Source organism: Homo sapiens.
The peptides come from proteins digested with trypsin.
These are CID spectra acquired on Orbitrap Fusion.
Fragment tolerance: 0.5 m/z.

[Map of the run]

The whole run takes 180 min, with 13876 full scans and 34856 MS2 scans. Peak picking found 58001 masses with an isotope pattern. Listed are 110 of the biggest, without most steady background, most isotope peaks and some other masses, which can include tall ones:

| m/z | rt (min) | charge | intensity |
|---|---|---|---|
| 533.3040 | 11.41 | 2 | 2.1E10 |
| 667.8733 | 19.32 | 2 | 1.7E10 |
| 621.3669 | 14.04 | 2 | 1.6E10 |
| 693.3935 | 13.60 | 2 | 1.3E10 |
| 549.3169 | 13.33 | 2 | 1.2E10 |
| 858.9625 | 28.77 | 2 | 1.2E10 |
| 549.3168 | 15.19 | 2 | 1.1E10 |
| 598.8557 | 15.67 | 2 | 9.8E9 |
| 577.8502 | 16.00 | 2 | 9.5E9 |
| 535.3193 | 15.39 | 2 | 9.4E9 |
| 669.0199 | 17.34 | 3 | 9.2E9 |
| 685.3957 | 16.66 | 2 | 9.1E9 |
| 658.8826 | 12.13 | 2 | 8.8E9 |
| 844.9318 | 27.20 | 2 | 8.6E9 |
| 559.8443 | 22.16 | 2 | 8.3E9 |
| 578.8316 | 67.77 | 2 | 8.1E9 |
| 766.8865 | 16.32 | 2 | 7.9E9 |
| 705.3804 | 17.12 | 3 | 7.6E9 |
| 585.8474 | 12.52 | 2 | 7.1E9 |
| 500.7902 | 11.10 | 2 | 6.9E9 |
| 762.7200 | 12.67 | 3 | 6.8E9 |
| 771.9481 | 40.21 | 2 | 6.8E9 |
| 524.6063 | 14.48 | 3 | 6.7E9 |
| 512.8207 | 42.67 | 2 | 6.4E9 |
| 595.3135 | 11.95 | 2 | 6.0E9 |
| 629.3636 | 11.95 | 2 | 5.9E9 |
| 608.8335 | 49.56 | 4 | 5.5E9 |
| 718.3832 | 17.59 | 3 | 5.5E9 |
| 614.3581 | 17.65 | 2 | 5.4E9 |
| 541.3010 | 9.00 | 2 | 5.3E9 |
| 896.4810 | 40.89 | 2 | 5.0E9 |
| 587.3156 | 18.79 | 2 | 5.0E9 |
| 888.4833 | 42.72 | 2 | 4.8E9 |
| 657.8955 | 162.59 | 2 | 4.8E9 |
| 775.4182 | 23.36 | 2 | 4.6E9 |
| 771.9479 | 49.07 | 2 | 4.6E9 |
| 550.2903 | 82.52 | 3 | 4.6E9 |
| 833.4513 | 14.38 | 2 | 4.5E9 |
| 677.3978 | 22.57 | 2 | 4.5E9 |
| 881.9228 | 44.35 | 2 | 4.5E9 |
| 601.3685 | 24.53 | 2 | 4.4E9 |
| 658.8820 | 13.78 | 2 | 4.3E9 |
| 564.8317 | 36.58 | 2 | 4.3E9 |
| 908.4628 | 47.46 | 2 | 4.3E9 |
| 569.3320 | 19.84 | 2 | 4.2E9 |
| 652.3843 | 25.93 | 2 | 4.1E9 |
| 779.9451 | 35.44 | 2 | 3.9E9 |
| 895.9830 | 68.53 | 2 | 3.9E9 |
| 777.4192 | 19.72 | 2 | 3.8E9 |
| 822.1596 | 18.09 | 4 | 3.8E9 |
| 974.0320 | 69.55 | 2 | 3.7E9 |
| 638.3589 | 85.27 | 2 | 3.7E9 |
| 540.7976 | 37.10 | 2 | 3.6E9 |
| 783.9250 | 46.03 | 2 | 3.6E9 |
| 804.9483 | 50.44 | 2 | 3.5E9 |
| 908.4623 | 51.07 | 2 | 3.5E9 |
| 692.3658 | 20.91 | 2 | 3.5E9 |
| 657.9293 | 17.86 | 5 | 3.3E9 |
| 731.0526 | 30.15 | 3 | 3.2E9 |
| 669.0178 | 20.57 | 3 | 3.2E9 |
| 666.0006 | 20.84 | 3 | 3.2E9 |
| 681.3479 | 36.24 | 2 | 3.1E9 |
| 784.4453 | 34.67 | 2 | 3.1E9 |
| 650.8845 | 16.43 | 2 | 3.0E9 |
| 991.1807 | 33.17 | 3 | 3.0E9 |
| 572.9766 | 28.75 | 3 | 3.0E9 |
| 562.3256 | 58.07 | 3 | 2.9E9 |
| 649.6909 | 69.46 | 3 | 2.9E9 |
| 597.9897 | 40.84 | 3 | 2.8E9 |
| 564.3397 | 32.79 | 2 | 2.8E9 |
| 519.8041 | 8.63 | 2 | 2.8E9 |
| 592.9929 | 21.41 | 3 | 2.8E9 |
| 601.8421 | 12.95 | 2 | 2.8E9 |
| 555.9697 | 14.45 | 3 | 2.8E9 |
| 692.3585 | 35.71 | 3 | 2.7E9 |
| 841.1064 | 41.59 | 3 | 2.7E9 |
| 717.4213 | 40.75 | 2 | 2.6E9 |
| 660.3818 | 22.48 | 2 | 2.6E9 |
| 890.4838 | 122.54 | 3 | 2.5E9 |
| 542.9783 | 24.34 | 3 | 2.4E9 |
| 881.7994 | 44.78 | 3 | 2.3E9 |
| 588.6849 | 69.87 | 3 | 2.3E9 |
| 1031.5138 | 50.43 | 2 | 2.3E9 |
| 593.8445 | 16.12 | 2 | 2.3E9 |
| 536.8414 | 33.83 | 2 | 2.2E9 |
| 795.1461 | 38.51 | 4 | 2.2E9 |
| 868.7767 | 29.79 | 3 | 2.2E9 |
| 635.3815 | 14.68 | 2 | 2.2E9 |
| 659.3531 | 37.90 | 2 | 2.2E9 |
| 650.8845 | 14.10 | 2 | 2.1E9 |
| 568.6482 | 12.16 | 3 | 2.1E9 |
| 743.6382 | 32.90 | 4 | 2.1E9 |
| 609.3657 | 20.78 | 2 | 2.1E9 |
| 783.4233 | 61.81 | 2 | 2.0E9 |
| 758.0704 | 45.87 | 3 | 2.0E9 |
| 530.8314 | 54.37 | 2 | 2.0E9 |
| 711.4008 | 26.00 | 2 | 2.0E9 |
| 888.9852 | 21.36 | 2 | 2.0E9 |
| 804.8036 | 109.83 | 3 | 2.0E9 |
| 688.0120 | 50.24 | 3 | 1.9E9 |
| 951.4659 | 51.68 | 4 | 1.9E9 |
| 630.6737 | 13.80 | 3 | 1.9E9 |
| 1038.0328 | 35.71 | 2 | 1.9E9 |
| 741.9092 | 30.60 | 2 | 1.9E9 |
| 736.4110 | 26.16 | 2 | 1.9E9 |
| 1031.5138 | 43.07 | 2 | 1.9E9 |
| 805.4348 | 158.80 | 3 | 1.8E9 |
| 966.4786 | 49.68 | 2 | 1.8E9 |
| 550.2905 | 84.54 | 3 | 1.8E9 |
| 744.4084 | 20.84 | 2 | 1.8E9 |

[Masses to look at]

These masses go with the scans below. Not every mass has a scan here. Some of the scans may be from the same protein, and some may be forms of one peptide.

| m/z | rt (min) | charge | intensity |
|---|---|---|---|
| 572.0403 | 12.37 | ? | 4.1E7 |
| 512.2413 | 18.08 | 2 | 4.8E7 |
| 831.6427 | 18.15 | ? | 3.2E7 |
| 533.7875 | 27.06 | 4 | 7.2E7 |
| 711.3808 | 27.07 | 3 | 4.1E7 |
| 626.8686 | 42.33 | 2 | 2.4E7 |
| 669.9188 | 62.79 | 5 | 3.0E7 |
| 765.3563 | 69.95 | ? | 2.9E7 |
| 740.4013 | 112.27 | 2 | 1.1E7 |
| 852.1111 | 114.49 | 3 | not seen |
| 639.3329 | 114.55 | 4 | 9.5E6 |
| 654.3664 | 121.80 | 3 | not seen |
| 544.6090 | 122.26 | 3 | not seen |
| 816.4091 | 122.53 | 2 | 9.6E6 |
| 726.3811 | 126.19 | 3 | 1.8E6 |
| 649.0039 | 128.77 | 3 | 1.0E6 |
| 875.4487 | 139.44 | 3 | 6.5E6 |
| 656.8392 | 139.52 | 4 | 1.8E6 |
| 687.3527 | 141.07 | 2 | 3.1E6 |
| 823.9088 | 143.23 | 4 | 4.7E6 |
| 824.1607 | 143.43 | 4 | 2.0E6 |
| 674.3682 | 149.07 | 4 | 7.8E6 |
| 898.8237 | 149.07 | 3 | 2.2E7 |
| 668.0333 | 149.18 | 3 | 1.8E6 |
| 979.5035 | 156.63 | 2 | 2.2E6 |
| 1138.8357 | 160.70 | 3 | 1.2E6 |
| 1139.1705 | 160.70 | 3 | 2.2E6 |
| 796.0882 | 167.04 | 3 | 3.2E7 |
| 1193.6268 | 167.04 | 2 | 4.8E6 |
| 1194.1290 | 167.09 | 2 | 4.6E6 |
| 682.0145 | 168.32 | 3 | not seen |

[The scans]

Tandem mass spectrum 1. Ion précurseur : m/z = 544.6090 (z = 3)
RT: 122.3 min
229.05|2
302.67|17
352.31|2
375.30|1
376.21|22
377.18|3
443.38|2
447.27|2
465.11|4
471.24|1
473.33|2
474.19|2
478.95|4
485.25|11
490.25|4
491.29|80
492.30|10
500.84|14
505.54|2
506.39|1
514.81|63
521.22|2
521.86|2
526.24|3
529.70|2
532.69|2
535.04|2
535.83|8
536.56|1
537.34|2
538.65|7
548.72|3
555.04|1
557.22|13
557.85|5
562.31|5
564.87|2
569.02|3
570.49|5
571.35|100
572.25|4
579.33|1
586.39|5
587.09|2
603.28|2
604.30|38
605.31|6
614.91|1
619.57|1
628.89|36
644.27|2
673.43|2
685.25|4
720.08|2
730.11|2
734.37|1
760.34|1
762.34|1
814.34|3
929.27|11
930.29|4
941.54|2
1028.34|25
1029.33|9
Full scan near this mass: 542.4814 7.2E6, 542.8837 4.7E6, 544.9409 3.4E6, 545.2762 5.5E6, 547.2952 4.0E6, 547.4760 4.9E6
Labelled peaks:
y1	376.21
y2	491.29
y3	604.30
y3²⁺	302.67
y10³⁺	500.84
b5	685.25
b6	814.34
b7	929.27
b8	1028.34
b8²⁺	514.81
b9²⁺	571.35
b10²⁺	628.89
y3-H2O	586.39
b9-H2O²⁺	562.31
y1 13C	377.18
y2 13C	492.30
y3 13C	605.31
b7 13C	930.29
b8 13C	1029.33
Rank 1: MHMWVEDVLDK(tmt)
Reliability: 99%
Protein: Prenylcysteine oxidase 1 (PCYOX1, Q9UHG3)

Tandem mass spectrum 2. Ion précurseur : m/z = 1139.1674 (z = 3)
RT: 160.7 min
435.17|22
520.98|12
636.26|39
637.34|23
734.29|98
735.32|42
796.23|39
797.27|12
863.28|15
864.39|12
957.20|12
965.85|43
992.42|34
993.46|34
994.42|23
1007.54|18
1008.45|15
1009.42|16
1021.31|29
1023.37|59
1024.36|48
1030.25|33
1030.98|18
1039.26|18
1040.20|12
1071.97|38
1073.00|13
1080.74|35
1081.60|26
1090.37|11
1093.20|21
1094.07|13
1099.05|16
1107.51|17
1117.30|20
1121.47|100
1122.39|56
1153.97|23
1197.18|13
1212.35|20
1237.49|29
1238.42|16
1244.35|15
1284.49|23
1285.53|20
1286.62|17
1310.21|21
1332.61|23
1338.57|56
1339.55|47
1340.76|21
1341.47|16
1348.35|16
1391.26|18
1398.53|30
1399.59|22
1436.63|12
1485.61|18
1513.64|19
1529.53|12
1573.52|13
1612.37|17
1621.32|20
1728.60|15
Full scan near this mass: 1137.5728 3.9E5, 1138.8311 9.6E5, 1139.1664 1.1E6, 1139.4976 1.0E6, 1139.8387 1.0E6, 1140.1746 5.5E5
Labelled peaks:
y3	435.17
y6	734.29
y7	863.28
y8	1023.37
y10	1237.49
y11	1338.57
y12	1485.61
y17²⁺	1009.42
y20²⁺	1212.35
b3	636.26
b4	796.23
b6	992.42
b7	1121.47
b8	1284.49
b10	1513.64
b14²⁺	965.85
b15²⁺	1039.26
b16²⁺	1090.37
b18²⁺	1197.18
b20²⁺	1341.47
b25²⁺	1621.32
b20-H2O²⁺	1332.61
y6 13C	735.32
b4 13C	797.27
y8 13C	1024.36
b7 13C	1122.39
y10 13C	1238.42
b8 13C	1285.53
y11 13C	1339.55
Rank 1: (tmt)-C(cam)FVC(cam)PVEYN(deam)NDTNSFTVDC(cam)EPSDLFR
Reliability: 35%
Alternative assignments: (tmt)-C(cam)FVC(cam)PVEYNN(deam)DTNSFTVDC(cam)EPSDLFR, probability 30%; (tmt)-C(cam)FVC(cam)PVEYNNDTN(deam)SFTVDC(cam)EPSDLFR, probability 20%
The site of the modification is ambiguous.
Protein: Phosphatidate cytidylyltransferase 2 (CDS2, O95674)

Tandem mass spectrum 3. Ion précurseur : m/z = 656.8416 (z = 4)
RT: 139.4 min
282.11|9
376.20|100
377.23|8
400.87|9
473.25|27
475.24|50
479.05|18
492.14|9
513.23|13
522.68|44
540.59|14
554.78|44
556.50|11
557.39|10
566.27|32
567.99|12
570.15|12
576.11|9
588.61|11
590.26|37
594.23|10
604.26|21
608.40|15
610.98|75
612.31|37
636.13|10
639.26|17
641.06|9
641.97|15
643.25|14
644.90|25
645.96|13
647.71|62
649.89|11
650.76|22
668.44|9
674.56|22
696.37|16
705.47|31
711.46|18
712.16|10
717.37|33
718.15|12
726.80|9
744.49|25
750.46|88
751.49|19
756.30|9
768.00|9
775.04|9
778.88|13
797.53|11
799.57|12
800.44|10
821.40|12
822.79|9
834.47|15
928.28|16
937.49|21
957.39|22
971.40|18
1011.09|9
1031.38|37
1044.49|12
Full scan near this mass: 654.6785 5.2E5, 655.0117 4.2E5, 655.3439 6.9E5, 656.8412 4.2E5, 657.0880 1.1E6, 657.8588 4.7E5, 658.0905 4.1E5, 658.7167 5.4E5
Labelled peaks:
y1	376.20
y2	475.24
y3	604.26
y8²⁺	608.40
y12²⁺	834.47
b4	756.30
b6	957.39
b10²⁺	705.47
b11²⁺	778.88
b12²⁺	822.79
b14²⁺	937.49
b15²⁺	1011.09
y1 13C	377.23
Rank 1: (tmt)-AYYENSPQQVFSTEFEVK(tmt)
Reliability: 90%
Protein: Complement C3 (C3, P01024)

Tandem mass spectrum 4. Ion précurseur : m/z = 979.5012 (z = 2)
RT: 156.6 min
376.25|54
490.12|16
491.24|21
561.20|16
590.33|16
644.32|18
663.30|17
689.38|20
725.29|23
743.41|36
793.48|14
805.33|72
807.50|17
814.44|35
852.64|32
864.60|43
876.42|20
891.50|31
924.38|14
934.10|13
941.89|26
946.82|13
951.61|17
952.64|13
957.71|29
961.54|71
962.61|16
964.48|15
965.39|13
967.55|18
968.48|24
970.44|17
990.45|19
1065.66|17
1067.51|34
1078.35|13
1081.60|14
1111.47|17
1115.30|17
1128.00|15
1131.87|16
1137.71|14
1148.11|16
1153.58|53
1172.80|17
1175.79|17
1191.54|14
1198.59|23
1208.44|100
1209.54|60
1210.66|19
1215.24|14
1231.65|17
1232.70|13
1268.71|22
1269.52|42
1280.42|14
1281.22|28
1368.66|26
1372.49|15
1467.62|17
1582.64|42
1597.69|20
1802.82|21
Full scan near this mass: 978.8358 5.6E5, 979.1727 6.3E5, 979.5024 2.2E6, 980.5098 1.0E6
Labelled peaks:
y1	376.25
y2	491.24
y3	590.33
y4	689.38
y6	891.50
y7	990.45
y8	1153.58
y9	1268.71
y12	1597.69
b2	490.12
b3	561.20
b5	805.33
b6	968.48
b7	1067.51
b8	1198.59
b9	1269.52
b10	1368.66
b11	1467.62
b12	1582.64
y5-NH3	743.41
parent-H2O²⁺	970.44
Rank 1: (tmt)-MEAEDYVMAVVDK(tmt)
Reliability: 99%
Protein: Microtubule-associated protein 1B (MAP1B, P46821)

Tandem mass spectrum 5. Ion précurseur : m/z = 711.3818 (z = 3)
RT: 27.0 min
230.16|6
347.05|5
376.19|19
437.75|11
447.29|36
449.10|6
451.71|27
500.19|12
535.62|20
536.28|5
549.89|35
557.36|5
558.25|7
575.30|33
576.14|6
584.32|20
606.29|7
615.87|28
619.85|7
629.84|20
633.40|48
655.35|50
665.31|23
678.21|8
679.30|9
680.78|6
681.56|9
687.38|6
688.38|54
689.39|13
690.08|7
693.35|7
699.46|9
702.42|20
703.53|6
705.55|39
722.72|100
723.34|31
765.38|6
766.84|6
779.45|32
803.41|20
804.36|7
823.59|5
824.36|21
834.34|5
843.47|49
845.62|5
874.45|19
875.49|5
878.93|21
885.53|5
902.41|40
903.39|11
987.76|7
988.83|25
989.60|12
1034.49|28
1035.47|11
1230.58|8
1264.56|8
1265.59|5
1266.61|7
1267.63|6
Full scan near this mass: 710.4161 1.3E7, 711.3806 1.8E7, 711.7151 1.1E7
Labelled peaks:
y1	376.19
y2	447.29
y3	575.30
y4	688.38
y5	803.41
y6	874.45
y6²⁺	437.75
y7	1034.49
y9	1230.58
y9²⁺	615.87
b3	678.21
b4	765.38
b5	902.41
b5²⁺	451.71
b6²⁺	500.19
b7²⁺	549.89
b8²⁺	629.84
b9²⁺	665.31
b10²⁺	722.72
b11²⁺	779.45
b12²⁺	843.47
b13²⁺	878.93
y3-H2O	557.36
b12-H2O²⁺	834.34
parent-H2O³⁺	705.55
y3 13C	576.14
y4 13C	689.39
y5 13C	804.36
y6 13C	875.49
b5 13C	903.39
y7 13C	1035.47
Rank 1: (tmt)-RYESHPVC(cam)ADLQAK(tmt)
Reliability: 99%
Protein: MICOS complex subunit MIC19 (CHCHD3, Q9NX63)

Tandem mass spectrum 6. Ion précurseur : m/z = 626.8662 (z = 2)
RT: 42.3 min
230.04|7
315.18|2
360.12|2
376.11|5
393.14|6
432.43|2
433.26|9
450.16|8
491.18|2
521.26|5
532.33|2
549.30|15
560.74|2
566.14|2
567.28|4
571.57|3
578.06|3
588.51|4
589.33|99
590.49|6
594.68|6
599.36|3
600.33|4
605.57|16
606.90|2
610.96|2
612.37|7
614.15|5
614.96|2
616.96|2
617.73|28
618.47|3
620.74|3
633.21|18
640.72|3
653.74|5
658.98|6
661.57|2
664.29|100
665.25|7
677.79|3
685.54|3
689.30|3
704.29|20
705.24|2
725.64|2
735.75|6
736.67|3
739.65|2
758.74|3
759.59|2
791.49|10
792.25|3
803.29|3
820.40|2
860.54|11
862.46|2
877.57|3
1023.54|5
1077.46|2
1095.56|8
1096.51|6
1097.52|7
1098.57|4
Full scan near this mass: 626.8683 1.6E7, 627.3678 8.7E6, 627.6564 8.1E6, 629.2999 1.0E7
Labelled peaks:
y1	376.11
y2	433.26
y3	532.33
y4	589.33
y7	860.54
b1	393.14
b2	450.16
b3	549.30
b4	664.29
b6	820.40
a3	521.26
y5 or b5-NH3	704.29
parent-H2O²⁺	617.73
y4 13C	590.49
b4 13C	665.25
Rank 1: (tmt)-YGVN(deam)GVGK(tmt)
Reliability: 99%
Protein: Glia-derived nexin (SERPINE2, P07093)

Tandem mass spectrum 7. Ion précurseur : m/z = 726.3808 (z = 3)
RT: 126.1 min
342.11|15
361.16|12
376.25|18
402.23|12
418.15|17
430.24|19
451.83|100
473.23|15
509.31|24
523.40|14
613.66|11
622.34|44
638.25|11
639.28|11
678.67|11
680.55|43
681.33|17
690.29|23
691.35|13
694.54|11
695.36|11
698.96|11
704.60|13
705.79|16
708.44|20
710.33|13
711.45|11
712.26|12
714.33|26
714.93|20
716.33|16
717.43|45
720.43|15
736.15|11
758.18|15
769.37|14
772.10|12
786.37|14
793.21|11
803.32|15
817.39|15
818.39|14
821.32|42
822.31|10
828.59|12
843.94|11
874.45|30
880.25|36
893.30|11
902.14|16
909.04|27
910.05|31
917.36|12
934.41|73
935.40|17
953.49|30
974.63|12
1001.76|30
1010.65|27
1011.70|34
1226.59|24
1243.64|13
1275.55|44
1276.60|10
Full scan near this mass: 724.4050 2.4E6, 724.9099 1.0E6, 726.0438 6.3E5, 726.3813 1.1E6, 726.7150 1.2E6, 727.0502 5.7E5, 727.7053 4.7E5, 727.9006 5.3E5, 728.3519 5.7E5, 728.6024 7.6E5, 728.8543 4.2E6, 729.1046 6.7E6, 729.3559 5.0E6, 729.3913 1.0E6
Labelled peaks:
y7²⁺	451.83
y10	1243.64
y10²⁺	622.34
y14²⁺	874.45
y15²⁺	910.05
b2	430.24
b4	690.29
b5	821.32
b6	934.41
b9	1275.55
b14²⁺	953.49
y6-NH3	786.37
y10-NH3	1226.59
a2 or y6²⁺	402.23
y8²⁺ or b3-H2O	509.31
b9²⁺ or y5-H2O	638.25
y6 or b5-H2O	803.32
parent-H2O³⁺	720.43
b4 13C	691.35
b5 13C	822.31
b6 13C	935.40
b9 13C	1276.60
Rank 1: (tmt)-EAPYMLPEDVFVERPR
Reliability: 99%
Protein: Protein EFR3 homolog B (EFR3B, Q9Y2G0)

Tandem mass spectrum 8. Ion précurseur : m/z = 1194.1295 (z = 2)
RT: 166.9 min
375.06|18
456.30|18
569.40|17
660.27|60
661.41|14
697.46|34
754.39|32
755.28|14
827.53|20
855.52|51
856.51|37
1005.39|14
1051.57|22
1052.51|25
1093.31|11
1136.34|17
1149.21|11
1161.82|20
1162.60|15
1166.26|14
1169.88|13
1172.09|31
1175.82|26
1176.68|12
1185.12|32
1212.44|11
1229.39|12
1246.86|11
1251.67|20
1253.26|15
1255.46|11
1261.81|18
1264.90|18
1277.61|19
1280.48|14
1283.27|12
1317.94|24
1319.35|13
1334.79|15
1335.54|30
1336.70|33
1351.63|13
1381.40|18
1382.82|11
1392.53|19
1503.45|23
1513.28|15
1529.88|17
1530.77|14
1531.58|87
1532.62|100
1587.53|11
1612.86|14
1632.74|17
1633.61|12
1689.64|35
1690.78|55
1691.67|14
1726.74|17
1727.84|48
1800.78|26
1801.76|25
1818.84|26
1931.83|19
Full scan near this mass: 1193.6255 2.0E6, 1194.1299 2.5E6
Labelled peaks:
y3	375.06
y6	660.27
y9	1005.39
y10	1136.34
y12	1336.70
y14	1532.62
y16	1690.78
y17	1818.84
y18	1931.83
b2	456.30
b3	569.40
b4	697.46
b5	754.39
b6	855.52
b8	1051.57
b10	1251.67
b11	1382.82
b13	1612.86
b14	1727.84
y17-H2O	1800.78
a6	827.53
parent-H2O²⁺	1185.12
y6 13C	661.41
b5 13C	755.28
y16 13C	1691.67
Rank 1: (tmt)-ILLQGTPVAQ(deam)MTEDAVDAER
Reliability: 60%
Alternative assignments: none of these, probability 40%
Protein: Complement C3 (C3, P01024), if the peptide is right

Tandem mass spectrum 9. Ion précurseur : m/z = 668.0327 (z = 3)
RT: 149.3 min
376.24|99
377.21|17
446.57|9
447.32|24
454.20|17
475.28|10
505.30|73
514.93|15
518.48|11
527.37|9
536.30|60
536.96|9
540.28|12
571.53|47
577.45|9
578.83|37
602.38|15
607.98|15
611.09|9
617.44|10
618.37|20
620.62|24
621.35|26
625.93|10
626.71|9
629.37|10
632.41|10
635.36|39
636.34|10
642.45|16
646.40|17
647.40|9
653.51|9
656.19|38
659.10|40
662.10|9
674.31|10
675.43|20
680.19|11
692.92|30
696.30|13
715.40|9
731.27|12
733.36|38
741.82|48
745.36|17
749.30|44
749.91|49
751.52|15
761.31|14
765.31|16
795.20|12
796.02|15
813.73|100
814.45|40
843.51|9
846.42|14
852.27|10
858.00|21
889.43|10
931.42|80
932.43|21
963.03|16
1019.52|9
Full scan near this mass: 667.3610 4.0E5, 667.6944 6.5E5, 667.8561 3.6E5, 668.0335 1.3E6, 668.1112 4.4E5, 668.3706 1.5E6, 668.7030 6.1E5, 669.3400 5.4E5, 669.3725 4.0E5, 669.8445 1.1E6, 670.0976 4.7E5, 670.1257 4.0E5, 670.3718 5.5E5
Labelled peaks:
y1	376.24
y2	505.30
y3	618.37
y4	733.36
y5	846.42
y8²⁺	536.30
y9²⁺	629.37
b4	674.31
b5	745.36
b6	931.42
b7²⁺	514.93
b9²⁺	578.83
b10²⁺	635.36
b11²⁺	692.92
b12²⁺	749.30
b13²⁺	813.73
y4-H2O	715.40
parent-H2O³⁺	662.10
y1 13C	377.21
b6 13C	932.43
Rank 1: (tmt)-LDSEAWPGALDIEK(tmt)
Reliability: 99%
Protein: Protein WWC2 (WWC2, Q6AWC2)

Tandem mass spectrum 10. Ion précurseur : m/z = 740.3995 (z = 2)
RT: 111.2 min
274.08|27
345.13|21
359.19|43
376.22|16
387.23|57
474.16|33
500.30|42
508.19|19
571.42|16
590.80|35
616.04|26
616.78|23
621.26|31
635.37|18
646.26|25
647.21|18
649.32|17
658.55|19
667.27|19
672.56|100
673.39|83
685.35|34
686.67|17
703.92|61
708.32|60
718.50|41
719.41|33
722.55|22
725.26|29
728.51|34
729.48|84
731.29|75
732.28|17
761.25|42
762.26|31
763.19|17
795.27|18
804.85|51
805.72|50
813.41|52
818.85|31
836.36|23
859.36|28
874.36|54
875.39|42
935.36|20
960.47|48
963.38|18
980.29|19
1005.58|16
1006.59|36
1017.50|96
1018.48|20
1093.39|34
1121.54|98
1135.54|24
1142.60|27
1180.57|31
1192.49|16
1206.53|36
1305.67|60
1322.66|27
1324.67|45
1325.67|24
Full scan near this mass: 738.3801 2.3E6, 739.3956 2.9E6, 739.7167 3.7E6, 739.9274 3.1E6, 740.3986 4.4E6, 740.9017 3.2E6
Labelled peaks:
y3	359.19
y4	474.16
y6	673.39
y8	859.36
y10	1135.54
b1	345.13
b2	508.19
b3	621.26
b4	708.32
b7	1006.59
b8	1121.54
b9	1192.49
b10	1305.67
parent-H2O²⁺	731.29
Rank 1: (tmt)-DYLSVAQDALR
Reliability: 90%
Protein: Protein WWC2 (WWC2, Q6AWC2)

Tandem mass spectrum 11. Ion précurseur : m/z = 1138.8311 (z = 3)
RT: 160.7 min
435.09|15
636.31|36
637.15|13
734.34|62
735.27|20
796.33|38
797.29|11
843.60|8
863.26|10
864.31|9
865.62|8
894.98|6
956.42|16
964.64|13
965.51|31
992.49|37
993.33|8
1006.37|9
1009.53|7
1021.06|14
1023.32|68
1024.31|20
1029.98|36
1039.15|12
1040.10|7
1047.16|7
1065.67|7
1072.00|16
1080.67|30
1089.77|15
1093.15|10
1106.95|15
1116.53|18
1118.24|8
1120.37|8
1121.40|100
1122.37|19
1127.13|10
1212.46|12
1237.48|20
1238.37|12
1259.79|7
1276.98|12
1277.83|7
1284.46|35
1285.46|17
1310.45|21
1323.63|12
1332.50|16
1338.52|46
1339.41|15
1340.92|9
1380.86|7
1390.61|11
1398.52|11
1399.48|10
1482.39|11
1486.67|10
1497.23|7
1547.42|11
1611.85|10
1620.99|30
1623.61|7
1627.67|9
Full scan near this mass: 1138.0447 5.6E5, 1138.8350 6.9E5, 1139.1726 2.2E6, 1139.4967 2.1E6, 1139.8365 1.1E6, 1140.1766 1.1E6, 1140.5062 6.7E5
Labelled peaks:
y3	435.09
y6	734.34
y7	863.26
y8	1023.32
y10	1237.48
y11	1338.52
y20²⁺	1212.46
y22²⁺	1310.45
b3	636.31
b4	796.33
b6	992.49
b7	1121.40
b8	1284.46
b9	1398.52
b11	1627.67
b14²⁺	965.51
b15²⁺	1039.15
b16²⁺	1089.77
b19²⁺	1276.98
b20²⁺	1340.92
b24²⁺	1547.42
b25²⁺	1620.99
y8-NH3	1006.37
y9-H2O	1120.37
b14-H2O²⁺	956.42
b15-H2O²⁺	1029.98
b25-H2O²⁺	1611.85
b3 13C	637.15
y6 13C	735.27
b4 13C	797.29
b6 13C	993.33
y8 13C	1024.31
b7 13C	1122.37
y10 13C	1238.37
b8 13C	1285.46
y11 13C	1339.41
b9 13C	1399.48
Rank 1: (tmt)-C(cam)FVC(cam)PVEYNNDTNSFTVDC(cam)EPSDLFR
Reliability: 99%
Protein: Phosphatidate cytidylyltransferase 2 (CDS2, O95674)

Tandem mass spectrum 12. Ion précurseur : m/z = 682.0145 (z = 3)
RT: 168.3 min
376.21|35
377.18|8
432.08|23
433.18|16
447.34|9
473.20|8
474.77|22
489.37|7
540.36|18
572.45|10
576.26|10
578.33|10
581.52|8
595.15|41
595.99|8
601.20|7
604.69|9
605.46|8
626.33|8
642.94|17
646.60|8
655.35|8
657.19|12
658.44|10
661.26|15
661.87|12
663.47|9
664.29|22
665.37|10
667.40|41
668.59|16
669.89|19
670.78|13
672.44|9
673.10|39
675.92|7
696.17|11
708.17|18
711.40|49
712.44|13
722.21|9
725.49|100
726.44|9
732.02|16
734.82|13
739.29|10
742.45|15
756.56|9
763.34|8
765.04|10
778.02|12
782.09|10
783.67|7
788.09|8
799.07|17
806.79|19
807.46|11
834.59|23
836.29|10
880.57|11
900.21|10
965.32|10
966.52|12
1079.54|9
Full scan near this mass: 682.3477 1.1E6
Labelled peaks:
y3	432.08
y4	595.15
y5	708.17
y6	836.29
y7	965.32
y11²⁺	667.40
b5	711.40
b8	966.52
b9	1079.54
b10²⁺	604.69
b12²⁺	725.49
b13²⁺	806.79
b14²⁺	880.57
parent-H2O³⁺	675.92
y4 13C	595.99
b5 13C	712.44
Rank 1: (tmt)-VPDGLPSALEQLYM(ox)EH
Reliability: 90%
Protein: Fibromodulin (FMOD, Q06828)

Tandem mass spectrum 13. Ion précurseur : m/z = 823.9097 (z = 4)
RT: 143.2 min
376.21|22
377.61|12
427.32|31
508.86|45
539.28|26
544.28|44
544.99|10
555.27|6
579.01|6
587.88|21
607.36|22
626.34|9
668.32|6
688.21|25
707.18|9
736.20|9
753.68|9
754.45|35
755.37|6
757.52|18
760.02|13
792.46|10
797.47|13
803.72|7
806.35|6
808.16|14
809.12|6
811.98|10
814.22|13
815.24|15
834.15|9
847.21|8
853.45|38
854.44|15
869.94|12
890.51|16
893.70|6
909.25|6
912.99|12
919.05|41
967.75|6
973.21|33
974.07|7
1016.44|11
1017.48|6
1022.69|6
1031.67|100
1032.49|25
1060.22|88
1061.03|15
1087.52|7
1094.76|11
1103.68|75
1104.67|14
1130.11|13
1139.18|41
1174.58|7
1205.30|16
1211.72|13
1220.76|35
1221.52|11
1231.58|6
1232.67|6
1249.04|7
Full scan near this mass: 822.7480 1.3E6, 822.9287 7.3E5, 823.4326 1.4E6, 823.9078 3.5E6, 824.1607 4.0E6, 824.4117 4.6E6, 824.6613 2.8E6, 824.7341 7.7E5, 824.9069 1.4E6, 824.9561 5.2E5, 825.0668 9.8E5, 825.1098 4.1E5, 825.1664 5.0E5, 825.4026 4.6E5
Labelled peaks:
y1	376.21
y2	539.28
y3	668.32
y4	797.47
y13²⁺	890.51
y16²⁺	1031.67
y16³⁺	688.21
y17²⁺	1060.22
y17³⁺	707.18
y18²⁺	1103.68
y19²⁺	1139.18
y19³⁺	760.02
y20²⁺	1220.76
y20³⁺	814.22
y21³⁺	847.21
b3	555.27
b4	626.34
b5	754.45
b6	853.45
b6²⁺	427.32
b7	1016.44
b7²⁺	508.86
b8	1087.52
b8²⁺	544.28
b9	1174.58
b10	1231.58
b13²⁺	757.52
b21²⁺	1205.30
y19-H2O²⁺	1130.11
y20-H2O²⁺	1211.72
y18³⁺ or b5-H2O	736.20
b5 13C	755.37
b6 13C	854.44
b7 13C	1017.48
Rank 1: (tmt)-LDPAQVYASGPNAWDTAVHDASEEYK(tmt)
Reliability: 99%
Protein: Transmembrane protein 222 (TMEM222, Q9H0R3)

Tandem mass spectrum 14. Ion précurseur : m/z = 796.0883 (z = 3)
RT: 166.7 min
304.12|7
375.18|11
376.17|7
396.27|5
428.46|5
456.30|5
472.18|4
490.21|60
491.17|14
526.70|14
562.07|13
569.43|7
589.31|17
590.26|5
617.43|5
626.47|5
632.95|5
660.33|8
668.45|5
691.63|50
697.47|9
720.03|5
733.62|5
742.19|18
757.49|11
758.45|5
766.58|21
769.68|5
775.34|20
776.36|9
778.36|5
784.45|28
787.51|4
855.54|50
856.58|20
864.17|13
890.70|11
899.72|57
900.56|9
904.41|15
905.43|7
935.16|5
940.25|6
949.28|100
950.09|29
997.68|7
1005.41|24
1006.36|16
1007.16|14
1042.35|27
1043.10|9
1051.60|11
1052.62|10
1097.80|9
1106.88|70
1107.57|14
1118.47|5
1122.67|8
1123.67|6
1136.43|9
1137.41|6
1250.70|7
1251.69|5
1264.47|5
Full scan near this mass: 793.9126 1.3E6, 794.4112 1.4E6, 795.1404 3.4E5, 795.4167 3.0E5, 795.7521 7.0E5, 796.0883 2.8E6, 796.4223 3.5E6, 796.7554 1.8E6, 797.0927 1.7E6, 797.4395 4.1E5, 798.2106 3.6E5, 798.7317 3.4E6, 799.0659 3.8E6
Labelled peaks:
y2	304.12
y3	375.18
y4	490.21
y5	589.31
y6	660.33
y7	775.34
y8	904.41
y9	1005.41
y10	1136.43
y11	1264.47
y11²⁺	632.95
y12²⁺	668.45
y14²⁺	766.58
b2	456.30
b3	569.43
b4	697.47
b6	855.54
b8	1051.60
b9	1122.67
b9²⁺	562.07
b10	1250.70
b11²⁺	691.63
b12²⁺	742.19
b14²⁺	864.17
b15²⁺	899.72
b16²⁺	949.28
b18²⁺	1042.35
b19²⁺	1106.88
y4-H2O	472.18
y10-H2O	1118.47
y14-H2O²⁺	757.49
b15-H2O²⁺	890.70
b17-H2O²⁺	997.68
b19-H2O²⁺	1097.80
y4 13C	491.17
y5 13C	590.26
y7 13C	776.36
b6 13C	856.58
y8 13C	905.43
y9 13C	1006.36
b8 13C	1052.62
b9 13C	1123.67
y10 13C	1137.41
b10 13C	1251.69
Rank 1: (tmt)-ILLQGTPVAQMTEDAVDAER
Reliability: 99%
Protein: Complement C3 (C3, P01024)

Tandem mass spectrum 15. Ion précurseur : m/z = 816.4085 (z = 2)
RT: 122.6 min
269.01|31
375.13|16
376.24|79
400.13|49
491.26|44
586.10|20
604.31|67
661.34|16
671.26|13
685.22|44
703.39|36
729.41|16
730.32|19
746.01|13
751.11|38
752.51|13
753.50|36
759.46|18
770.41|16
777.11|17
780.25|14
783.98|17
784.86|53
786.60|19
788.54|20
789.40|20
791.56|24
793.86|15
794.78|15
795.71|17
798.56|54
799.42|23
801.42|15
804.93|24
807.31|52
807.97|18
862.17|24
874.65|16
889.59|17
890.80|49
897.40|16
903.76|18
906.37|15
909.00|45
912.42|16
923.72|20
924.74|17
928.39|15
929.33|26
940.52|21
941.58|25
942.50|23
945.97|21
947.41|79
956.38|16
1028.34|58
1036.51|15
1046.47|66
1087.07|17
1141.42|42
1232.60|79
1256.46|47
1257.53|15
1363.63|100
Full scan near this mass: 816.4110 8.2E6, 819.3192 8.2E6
The same neutral mass as scan 1, in a different charge state and at about the same time. Shared peaks include that scan's b5, b7, b8, y1, y2 and y3.
Labelled peaks:
y1	376.24
y2	491.26
y3	604.31
y4	703.39
y6	947.41
y7	1046.47
y8	1232.60
y9	1363.63
y10²⁺	751.11
b2	269.01
b3	400.13
b4	586.10
b5	685.22
b7	929.33
b8	1028.34
b9	1141.42
b10	1256.46
y5-NH3	801.42
parent-H2O²⁺	807.31
b10 13C	1257.53
Rank 1: MHMWVEDVLDK(tmt)
Reliability: 99%
Protein: Prenylcysteine oxidase 1 (PCYOX1, Q9UHG3)

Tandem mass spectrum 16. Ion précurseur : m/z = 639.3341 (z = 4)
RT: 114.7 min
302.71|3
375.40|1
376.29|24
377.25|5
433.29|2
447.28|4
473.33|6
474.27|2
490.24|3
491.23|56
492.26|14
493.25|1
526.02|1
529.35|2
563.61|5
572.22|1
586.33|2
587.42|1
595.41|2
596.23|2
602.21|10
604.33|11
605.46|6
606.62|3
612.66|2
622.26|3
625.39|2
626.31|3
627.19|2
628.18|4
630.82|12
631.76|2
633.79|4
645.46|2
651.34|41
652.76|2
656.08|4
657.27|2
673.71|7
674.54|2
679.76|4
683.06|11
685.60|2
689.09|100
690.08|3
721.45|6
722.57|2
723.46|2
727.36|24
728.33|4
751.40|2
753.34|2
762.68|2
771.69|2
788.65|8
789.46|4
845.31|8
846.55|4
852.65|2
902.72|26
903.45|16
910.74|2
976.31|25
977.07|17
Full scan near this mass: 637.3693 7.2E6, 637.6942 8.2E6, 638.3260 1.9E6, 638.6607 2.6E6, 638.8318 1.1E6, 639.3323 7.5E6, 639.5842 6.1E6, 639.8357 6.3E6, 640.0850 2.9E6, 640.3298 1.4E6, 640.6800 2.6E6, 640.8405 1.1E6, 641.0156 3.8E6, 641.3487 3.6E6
Labelled peaks:
y1	376.29
y2	491.23
y3	604.33
y4	751.40
b16²⁺	902.72
b16³⁺	602.21
b17²⁺	976.31
b17³⁺	651.34
b19³⁺	727.36
y2-H2O	473.33
b11-H2O²⁺	630.82
y12²⁺ or b14²⁺	788.65
y1 13C	377.25
y2-H2O 13C	474.27
y2 13C	492.26
y3 13C	605.46
Rank 1: FVHSENQHLVSPEALDFLDK(tmt)
Reliability: 99%
Protein: Casein kinase II subunit alpha (CSNK2A1, P68400) (or a close relative)

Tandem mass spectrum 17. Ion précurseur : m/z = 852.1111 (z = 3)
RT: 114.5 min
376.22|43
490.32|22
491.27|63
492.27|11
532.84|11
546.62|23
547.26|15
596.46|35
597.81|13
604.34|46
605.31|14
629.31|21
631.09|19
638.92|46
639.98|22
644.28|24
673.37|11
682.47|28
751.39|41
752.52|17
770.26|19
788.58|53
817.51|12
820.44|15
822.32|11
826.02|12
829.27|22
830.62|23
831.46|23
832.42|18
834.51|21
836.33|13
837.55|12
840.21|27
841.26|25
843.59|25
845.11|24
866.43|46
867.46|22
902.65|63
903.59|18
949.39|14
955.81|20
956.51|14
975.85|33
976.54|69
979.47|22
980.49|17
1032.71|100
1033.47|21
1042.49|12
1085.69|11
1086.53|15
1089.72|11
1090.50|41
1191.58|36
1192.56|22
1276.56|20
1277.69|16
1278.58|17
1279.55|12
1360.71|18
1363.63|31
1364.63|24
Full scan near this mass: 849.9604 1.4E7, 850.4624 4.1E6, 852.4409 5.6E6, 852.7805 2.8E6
The same neutral mass as scan 16, in a different charge state and at about the same time. The peaks in common include that scan's b16²⁺, b17²⁺, y1, y2, y3 and y4.
Labelled peaks:
y1	376.22
y2	491.27
y3	604.34
y4	751.39
y5	866.43
y6	979.47
y9	1276.56
y9²⁺	638.92
y10	1363.63
y10²⁺	682.47
y16²⁺	1042.49
y17²⁺	1086.53
b9²⁺	546.62
b10	1191.58
b10²⁺	596.46
b11	1278.58
b15²⁺	845.11
b16²⁺	902.65
b17²⁺	975.85
b18²⁺	1032.71
b19²⁺	1090.50
y10-H2O²⁺	673.37
b8²⁺ or y6²⁺	490.32
y12²⁺ or b14²⁺	788.58
y2 13C	492.27
y3 13C	605.31
y4 13C	752.52
y5 13C	867.46
y6 13C	980.49
b10 13C	1192.56
y9 13C	1277.69
b11 13C	1279.55
y10 13C	1364.63
Rank 1: FVHSENQHLVSPEALDFLDK(tmt)
Reliability: 99%
Protein: Casein kinase II subunit alpha (CSNK2A1, P68400) (or a close relative)

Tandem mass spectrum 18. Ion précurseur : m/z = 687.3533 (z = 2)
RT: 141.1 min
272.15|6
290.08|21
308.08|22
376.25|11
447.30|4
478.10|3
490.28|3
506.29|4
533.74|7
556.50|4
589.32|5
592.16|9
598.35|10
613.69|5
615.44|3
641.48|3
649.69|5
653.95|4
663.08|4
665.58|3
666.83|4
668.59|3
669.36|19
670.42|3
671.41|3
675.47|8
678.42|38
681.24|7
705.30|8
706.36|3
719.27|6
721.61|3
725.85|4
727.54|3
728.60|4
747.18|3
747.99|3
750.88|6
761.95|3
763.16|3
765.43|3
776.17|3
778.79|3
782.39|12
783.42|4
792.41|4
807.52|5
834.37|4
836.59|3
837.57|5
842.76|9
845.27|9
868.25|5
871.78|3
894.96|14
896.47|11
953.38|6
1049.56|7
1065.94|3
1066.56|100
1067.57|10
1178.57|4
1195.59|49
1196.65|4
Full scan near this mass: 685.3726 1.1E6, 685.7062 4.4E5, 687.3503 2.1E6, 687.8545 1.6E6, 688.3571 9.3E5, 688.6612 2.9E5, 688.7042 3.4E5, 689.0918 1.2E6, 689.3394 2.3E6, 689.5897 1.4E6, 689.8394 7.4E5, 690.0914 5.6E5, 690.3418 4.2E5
Labelled peaks:
y2	308.08
y4	478.10
y5	592.16
y6	705.30
y7	868.25
b2	506.29
b3	669.36
b4	782.39
b5	896.47
b6	953.38
b7	1066.56
b8	1195.59
y2-H2O	290.08
b7-NH3	1049.56
b8-NH3	1178.57
parent-H2O²⁺	678.42
b3 13C	670.42
y6 13C	706.36
b4 13C	783.42
b7 13C	1067.57
b8 13C	1196.65
Rank 1: (tmt)-LYYLNGIEC(cam)
Reliability: 99%
Protein: Prenylcysteine oxidase 1 (PCYOX1, Q9UHG3)

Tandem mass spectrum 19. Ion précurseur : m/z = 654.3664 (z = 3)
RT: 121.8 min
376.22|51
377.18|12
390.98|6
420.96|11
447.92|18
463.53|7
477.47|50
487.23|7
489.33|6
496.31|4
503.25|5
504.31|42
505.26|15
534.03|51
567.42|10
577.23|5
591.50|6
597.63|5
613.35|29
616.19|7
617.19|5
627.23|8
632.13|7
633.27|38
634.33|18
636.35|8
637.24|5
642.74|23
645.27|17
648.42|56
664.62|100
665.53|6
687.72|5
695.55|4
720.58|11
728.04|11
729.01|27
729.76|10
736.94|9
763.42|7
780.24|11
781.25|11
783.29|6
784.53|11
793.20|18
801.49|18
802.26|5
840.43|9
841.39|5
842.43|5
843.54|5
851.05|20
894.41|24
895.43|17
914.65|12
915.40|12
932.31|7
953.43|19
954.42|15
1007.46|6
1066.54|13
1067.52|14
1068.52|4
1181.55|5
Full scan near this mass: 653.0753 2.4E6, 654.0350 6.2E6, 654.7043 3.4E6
Labelled peaks:
y1	376.22
y2	504.31
y3	633.27
y5	894.41
y5²⁺	447.92
y6	1007.46
b7	841.39
b8²⁺	477.47
b9	1067.52
b9²⁺	534.03
b10	1181.55
b10²⁺	591.50
b11²⁺	664.62
b12²⁺	729.76
b13²⁺	793.20
y2-NH3	487.23
y3-NH3	616.19
y4-NH3	763.42
y4 or y12²⁺	780.24
b13-H2O²⁺ or b6	784.53
parent-H2O³⁺	648.42
y1 13C	377.18
y2 13C	505.26
y3 13C	634.33
y5 13C	895.43
b9 13C	1068.52
Rank 1: (tmt)-GDGPVQ(deam)GIINFEQK(tmt)
Reliability: 40%
Alternative assignments: (tmt)-GDGPVQGIINFEQK(tmt) picked at isotope +1, probability 35%; (tmt)-GDGPVQGIINFEQ(deam)K(tmt), probability 5%; (tmt)-GDGPVQGIIN(deam)FEQK(tmt), probability 5%
Protein: Superoxide dismutase [Cu-Zn] (SOD1, P00441)

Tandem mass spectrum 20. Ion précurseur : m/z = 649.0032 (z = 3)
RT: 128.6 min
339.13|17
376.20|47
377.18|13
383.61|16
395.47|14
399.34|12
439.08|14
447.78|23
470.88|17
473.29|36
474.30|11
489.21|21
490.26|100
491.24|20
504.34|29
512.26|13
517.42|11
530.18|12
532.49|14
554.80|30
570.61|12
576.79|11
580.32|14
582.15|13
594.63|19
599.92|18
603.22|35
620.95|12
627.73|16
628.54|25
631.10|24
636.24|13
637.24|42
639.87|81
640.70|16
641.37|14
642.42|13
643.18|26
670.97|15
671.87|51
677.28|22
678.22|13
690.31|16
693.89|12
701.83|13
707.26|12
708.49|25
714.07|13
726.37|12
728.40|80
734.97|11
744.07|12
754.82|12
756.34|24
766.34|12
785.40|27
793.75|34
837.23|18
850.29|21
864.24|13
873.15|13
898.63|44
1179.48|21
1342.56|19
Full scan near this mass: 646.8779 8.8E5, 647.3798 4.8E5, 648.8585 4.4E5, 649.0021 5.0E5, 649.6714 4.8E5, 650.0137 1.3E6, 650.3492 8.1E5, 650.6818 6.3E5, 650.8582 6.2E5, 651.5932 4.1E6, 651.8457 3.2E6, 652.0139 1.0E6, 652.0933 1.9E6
Labelled peaks:
y1	376.20
y2	490.26
y3	603.22
y4	766.34
y5²⁺	447.78
y6²⁺	504.34
y7²⁺	554.80
y8²⁺	628.54
y9²⁺	708.49
y10²⁺	744.07
y12²⁺	873.15
b5	530.18
b6	690.31
b7	837.23
b10	1179.48
b11	1342.56
b11²⁺	671.87
b12²⁺	728.40
b13²⁺	785.40
y2-NH3	473.29
b5-H2O	512.26
b9-H2O²⁺	517.42
parent-H2O³⁺	643.18
y1 13C	377.18
y2-NH3 13C	474.30
y2 13C	491.24
Rank 1: SIEEAC(cam)FTLQYLNK(tmt)
Reliability: 99%
Protein: Microtubule-associated protein 1B (MAP1B, P46821)

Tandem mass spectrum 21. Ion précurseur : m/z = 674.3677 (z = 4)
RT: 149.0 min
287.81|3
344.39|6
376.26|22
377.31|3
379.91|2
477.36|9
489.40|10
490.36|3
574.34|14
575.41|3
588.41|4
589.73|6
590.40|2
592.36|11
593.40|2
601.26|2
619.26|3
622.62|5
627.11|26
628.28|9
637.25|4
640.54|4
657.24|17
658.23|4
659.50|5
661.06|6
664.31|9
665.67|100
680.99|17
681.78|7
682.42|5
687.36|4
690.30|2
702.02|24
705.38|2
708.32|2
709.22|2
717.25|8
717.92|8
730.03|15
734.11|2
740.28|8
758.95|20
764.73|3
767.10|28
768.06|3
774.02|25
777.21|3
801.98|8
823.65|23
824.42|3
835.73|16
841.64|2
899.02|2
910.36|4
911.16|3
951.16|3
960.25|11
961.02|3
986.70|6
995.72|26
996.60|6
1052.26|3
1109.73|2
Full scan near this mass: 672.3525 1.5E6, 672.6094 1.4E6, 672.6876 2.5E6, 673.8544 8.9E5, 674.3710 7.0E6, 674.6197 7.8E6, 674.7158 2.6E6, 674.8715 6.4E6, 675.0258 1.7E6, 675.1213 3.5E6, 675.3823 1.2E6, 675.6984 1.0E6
Labelled peaks:
y1	376.26
y2	477.36
y3	592.36
y4	705.38
b6	637.25
b7	708.32
b9	910.36
b18²⁺	960.25
b19²⁺	995.72
b20²⁺	1052.26
b21²⁺	1109.73
y3-H2O	574.34
b6-H2O	619.26
y13-H2O²⁺ or y21-H2O³⁺	835.73
y1 13C	377.31
y3 13C	593.40
b9 13C	911.16
Rank 1: TATESFASDPILYRPVAVALDTK(tmt)
Reliability: 99%
Protein: Pyruvate kinase PKM (PKM, P14618)

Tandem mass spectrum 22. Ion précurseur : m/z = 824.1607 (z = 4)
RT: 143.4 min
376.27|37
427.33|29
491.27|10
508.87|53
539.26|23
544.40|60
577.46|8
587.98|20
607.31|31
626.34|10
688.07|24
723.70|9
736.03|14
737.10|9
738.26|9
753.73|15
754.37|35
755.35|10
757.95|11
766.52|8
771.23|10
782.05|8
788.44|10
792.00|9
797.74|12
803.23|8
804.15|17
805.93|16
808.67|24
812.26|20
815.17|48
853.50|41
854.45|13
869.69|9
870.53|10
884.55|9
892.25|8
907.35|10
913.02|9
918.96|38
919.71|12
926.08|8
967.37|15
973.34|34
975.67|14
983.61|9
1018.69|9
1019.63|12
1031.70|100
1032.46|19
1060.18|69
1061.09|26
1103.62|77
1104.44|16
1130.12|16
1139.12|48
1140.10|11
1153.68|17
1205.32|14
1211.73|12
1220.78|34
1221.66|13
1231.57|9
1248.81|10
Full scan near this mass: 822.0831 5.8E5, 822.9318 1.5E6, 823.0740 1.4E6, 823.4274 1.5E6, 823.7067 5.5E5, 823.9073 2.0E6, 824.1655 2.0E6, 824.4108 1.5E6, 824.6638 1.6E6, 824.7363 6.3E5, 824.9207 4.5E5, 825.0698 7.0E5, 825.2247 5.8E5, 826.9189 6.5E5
Labelled peaks:
y1	376.27
y2	539.26
y5	884.55
y14²⁺	926.08
y16²⁺	1031.70
y17²⁺	1060.18
y18²⁺	1103.62
y19²⁺	1139.12
y20²⁺	1220.78
b4	626.34
b5	754.37
b6	853.50
b7²⁺	508.87
b8²⁺	544.40
b10	1231.57
b21²⁺	1205.32
b22²⁺	1248.81
b5 13C	755.35
b6 13C	854.45
Rank 1: (tmt)-LDPAQVYASGPNAWDTAVHDASEEYK(tmt) picked at isotope +1
Reliability: 85%
Alternative assignments: none of these, probability 15%
Protein: Transmembrane protein 222 (TMEM222, Q9H0R3)

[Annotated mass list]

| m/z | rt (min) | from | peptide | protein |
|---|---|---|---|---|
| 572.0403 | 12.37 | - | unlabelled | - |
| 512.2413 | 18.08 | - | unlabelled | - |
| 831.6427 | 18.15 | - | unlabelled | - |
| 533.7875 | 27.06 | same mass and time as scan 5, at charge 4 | (tmt)-RYESHPVC(cam)ADLQAK(tmt) | CHCHD3 |
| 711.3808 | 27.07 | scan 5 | (tmt)-RYESHPVC(cam)ADLQAK(tmt) | CHCHD3 |
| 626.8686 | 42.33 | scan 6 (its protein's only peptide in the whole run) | (tmt)-YGVN(deam)GVGK(tmt) | SERPINE2 (rests on one peptide) |
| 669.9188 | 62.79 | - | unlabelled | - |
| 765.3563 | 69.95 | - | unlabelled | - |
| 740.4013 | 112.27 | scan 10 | (tmt)-DYLSVAQDALR | WWC2 |
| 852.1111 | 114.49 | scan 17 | FVHSENQHLVSPEALDFLDK(tmt) | CSNK2A1 (or a close relative) |
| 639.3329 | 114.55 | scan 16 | FVHSENQHLVSPEALDFLDK(tmt) | CSNK2A1 (or a close relative) |
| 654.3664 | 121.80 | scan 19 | (tmt)-GDGPVQ(deam)GIINFEQK(tmt) (modification uncertain) | SOD1 |
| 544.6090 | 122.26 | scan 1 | MHMWVEDVLDK(tmt) | PCYOX1 |
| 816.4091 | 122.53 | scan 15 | MHMWVEDVLDK(tmt) | PCYOX1 |
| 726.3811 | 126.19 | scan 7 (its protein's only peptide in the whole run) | (tmt)-EAPYMLPEDVFVERPR | EFR3B (rests on one peptide) |
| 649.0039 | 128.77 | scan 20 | SIEEAC(cam)FTLQYLNK(tmt) | MAP1B |
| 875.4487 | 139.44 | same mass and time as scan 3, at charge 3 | (tmt)-AYYENSPQQVFSTEFEVK(tmt) | C3 |
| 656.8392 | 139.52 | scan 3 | (tmt)-AYYENSPQQVFSTEFEVK(tmt) | C3 |
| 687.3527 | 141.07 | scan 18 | (tmt)-LYYLNGIEC(cam) | PCYOX1 |
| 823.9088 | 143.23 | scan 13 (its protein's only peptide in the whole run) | (tmt)-LDPAQVYASGPNAWDTAVHDASEEYK(tmt) | TMEM222 (rests on one peptide) |
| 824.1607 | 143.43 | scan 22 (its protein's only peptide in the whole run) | (tmt)-LDPAQVYASGPNAWDTAVHDASEEYK(tmt) picked at isotope +1 | TMEM222 (rests on one peptide) |
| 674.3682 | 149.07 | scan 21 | TATESFASDPILYRPVAVALDTK(tmt) | PKM |
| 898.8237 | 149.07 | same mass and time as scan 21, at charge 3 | TATESFASDPILYRPVAVALDTK(tmt) | PKM |
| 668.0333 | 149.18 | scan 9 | (tmt)-LDSEAWPGALDIEK(tmt) | WWC2 |
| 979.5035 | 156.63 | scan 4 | (tmt)-MEAEDYVMAVVDK(tmt) | MAP1B |
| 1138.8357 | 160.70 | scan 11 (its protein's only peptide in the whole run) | (tmt)-C(cam)FVC(cam)PVEYNNDTNSFTVDC(cam)EPSDLFR | CDS2 (rests on one peptide) |
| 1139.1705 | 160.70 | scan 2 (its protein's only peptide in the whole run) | (tmt)-C(cam)FVC(cam)PVEYN(deam)NDTNSFTVDC(cam)EPSDLFR (site uncertain) | CDS2 (rests on one peptide) |
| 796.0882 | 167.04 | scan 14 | (tmt)-ILLQGTPVAQMTEDAVDAER | C3 |
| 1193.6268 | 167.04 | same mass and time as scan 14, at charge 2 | (tmt)-ILLQGTPVAQMTEDAVDAER | C3 |
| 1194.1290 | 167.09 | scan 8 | (tmt)-ILLQGTPVAQ(deam)MTEDAVDAER (uncertain) | C3, if the peptide is right |
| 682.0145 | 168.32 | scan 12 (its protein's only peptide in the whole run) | (tmt)-VPDGLPSALEQLYM(ox)EH | FMOD (rests on one peptide) |

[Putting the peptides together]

- Scans 1, 15 and 18: 2 peptides of Prenylcysteine oxidase 1 (PCYOX1, Q9UHG3). These scans cover residues 152-162 and 454-462 of its 505 residues.
- Scans 3 and 14: 2 peptides of Complement C3 (C3, P01024). These scans cover residues 208-225 and 980-999 of its 1663 residues. Scan 8 may belong here too.
- Scans 4 and 20: 2 peptides of Microtubule-associated protein 1B (MAP1B, P46821). These scans cover residues 377-390 and 1039-1051 of its 2468 residues.
- Scans 9 and 10: 2 peptides of Protein WWC2 (WWC2, Q6AWC2). These scans cover residues 102-112 and 329-342 of its 1192 residues.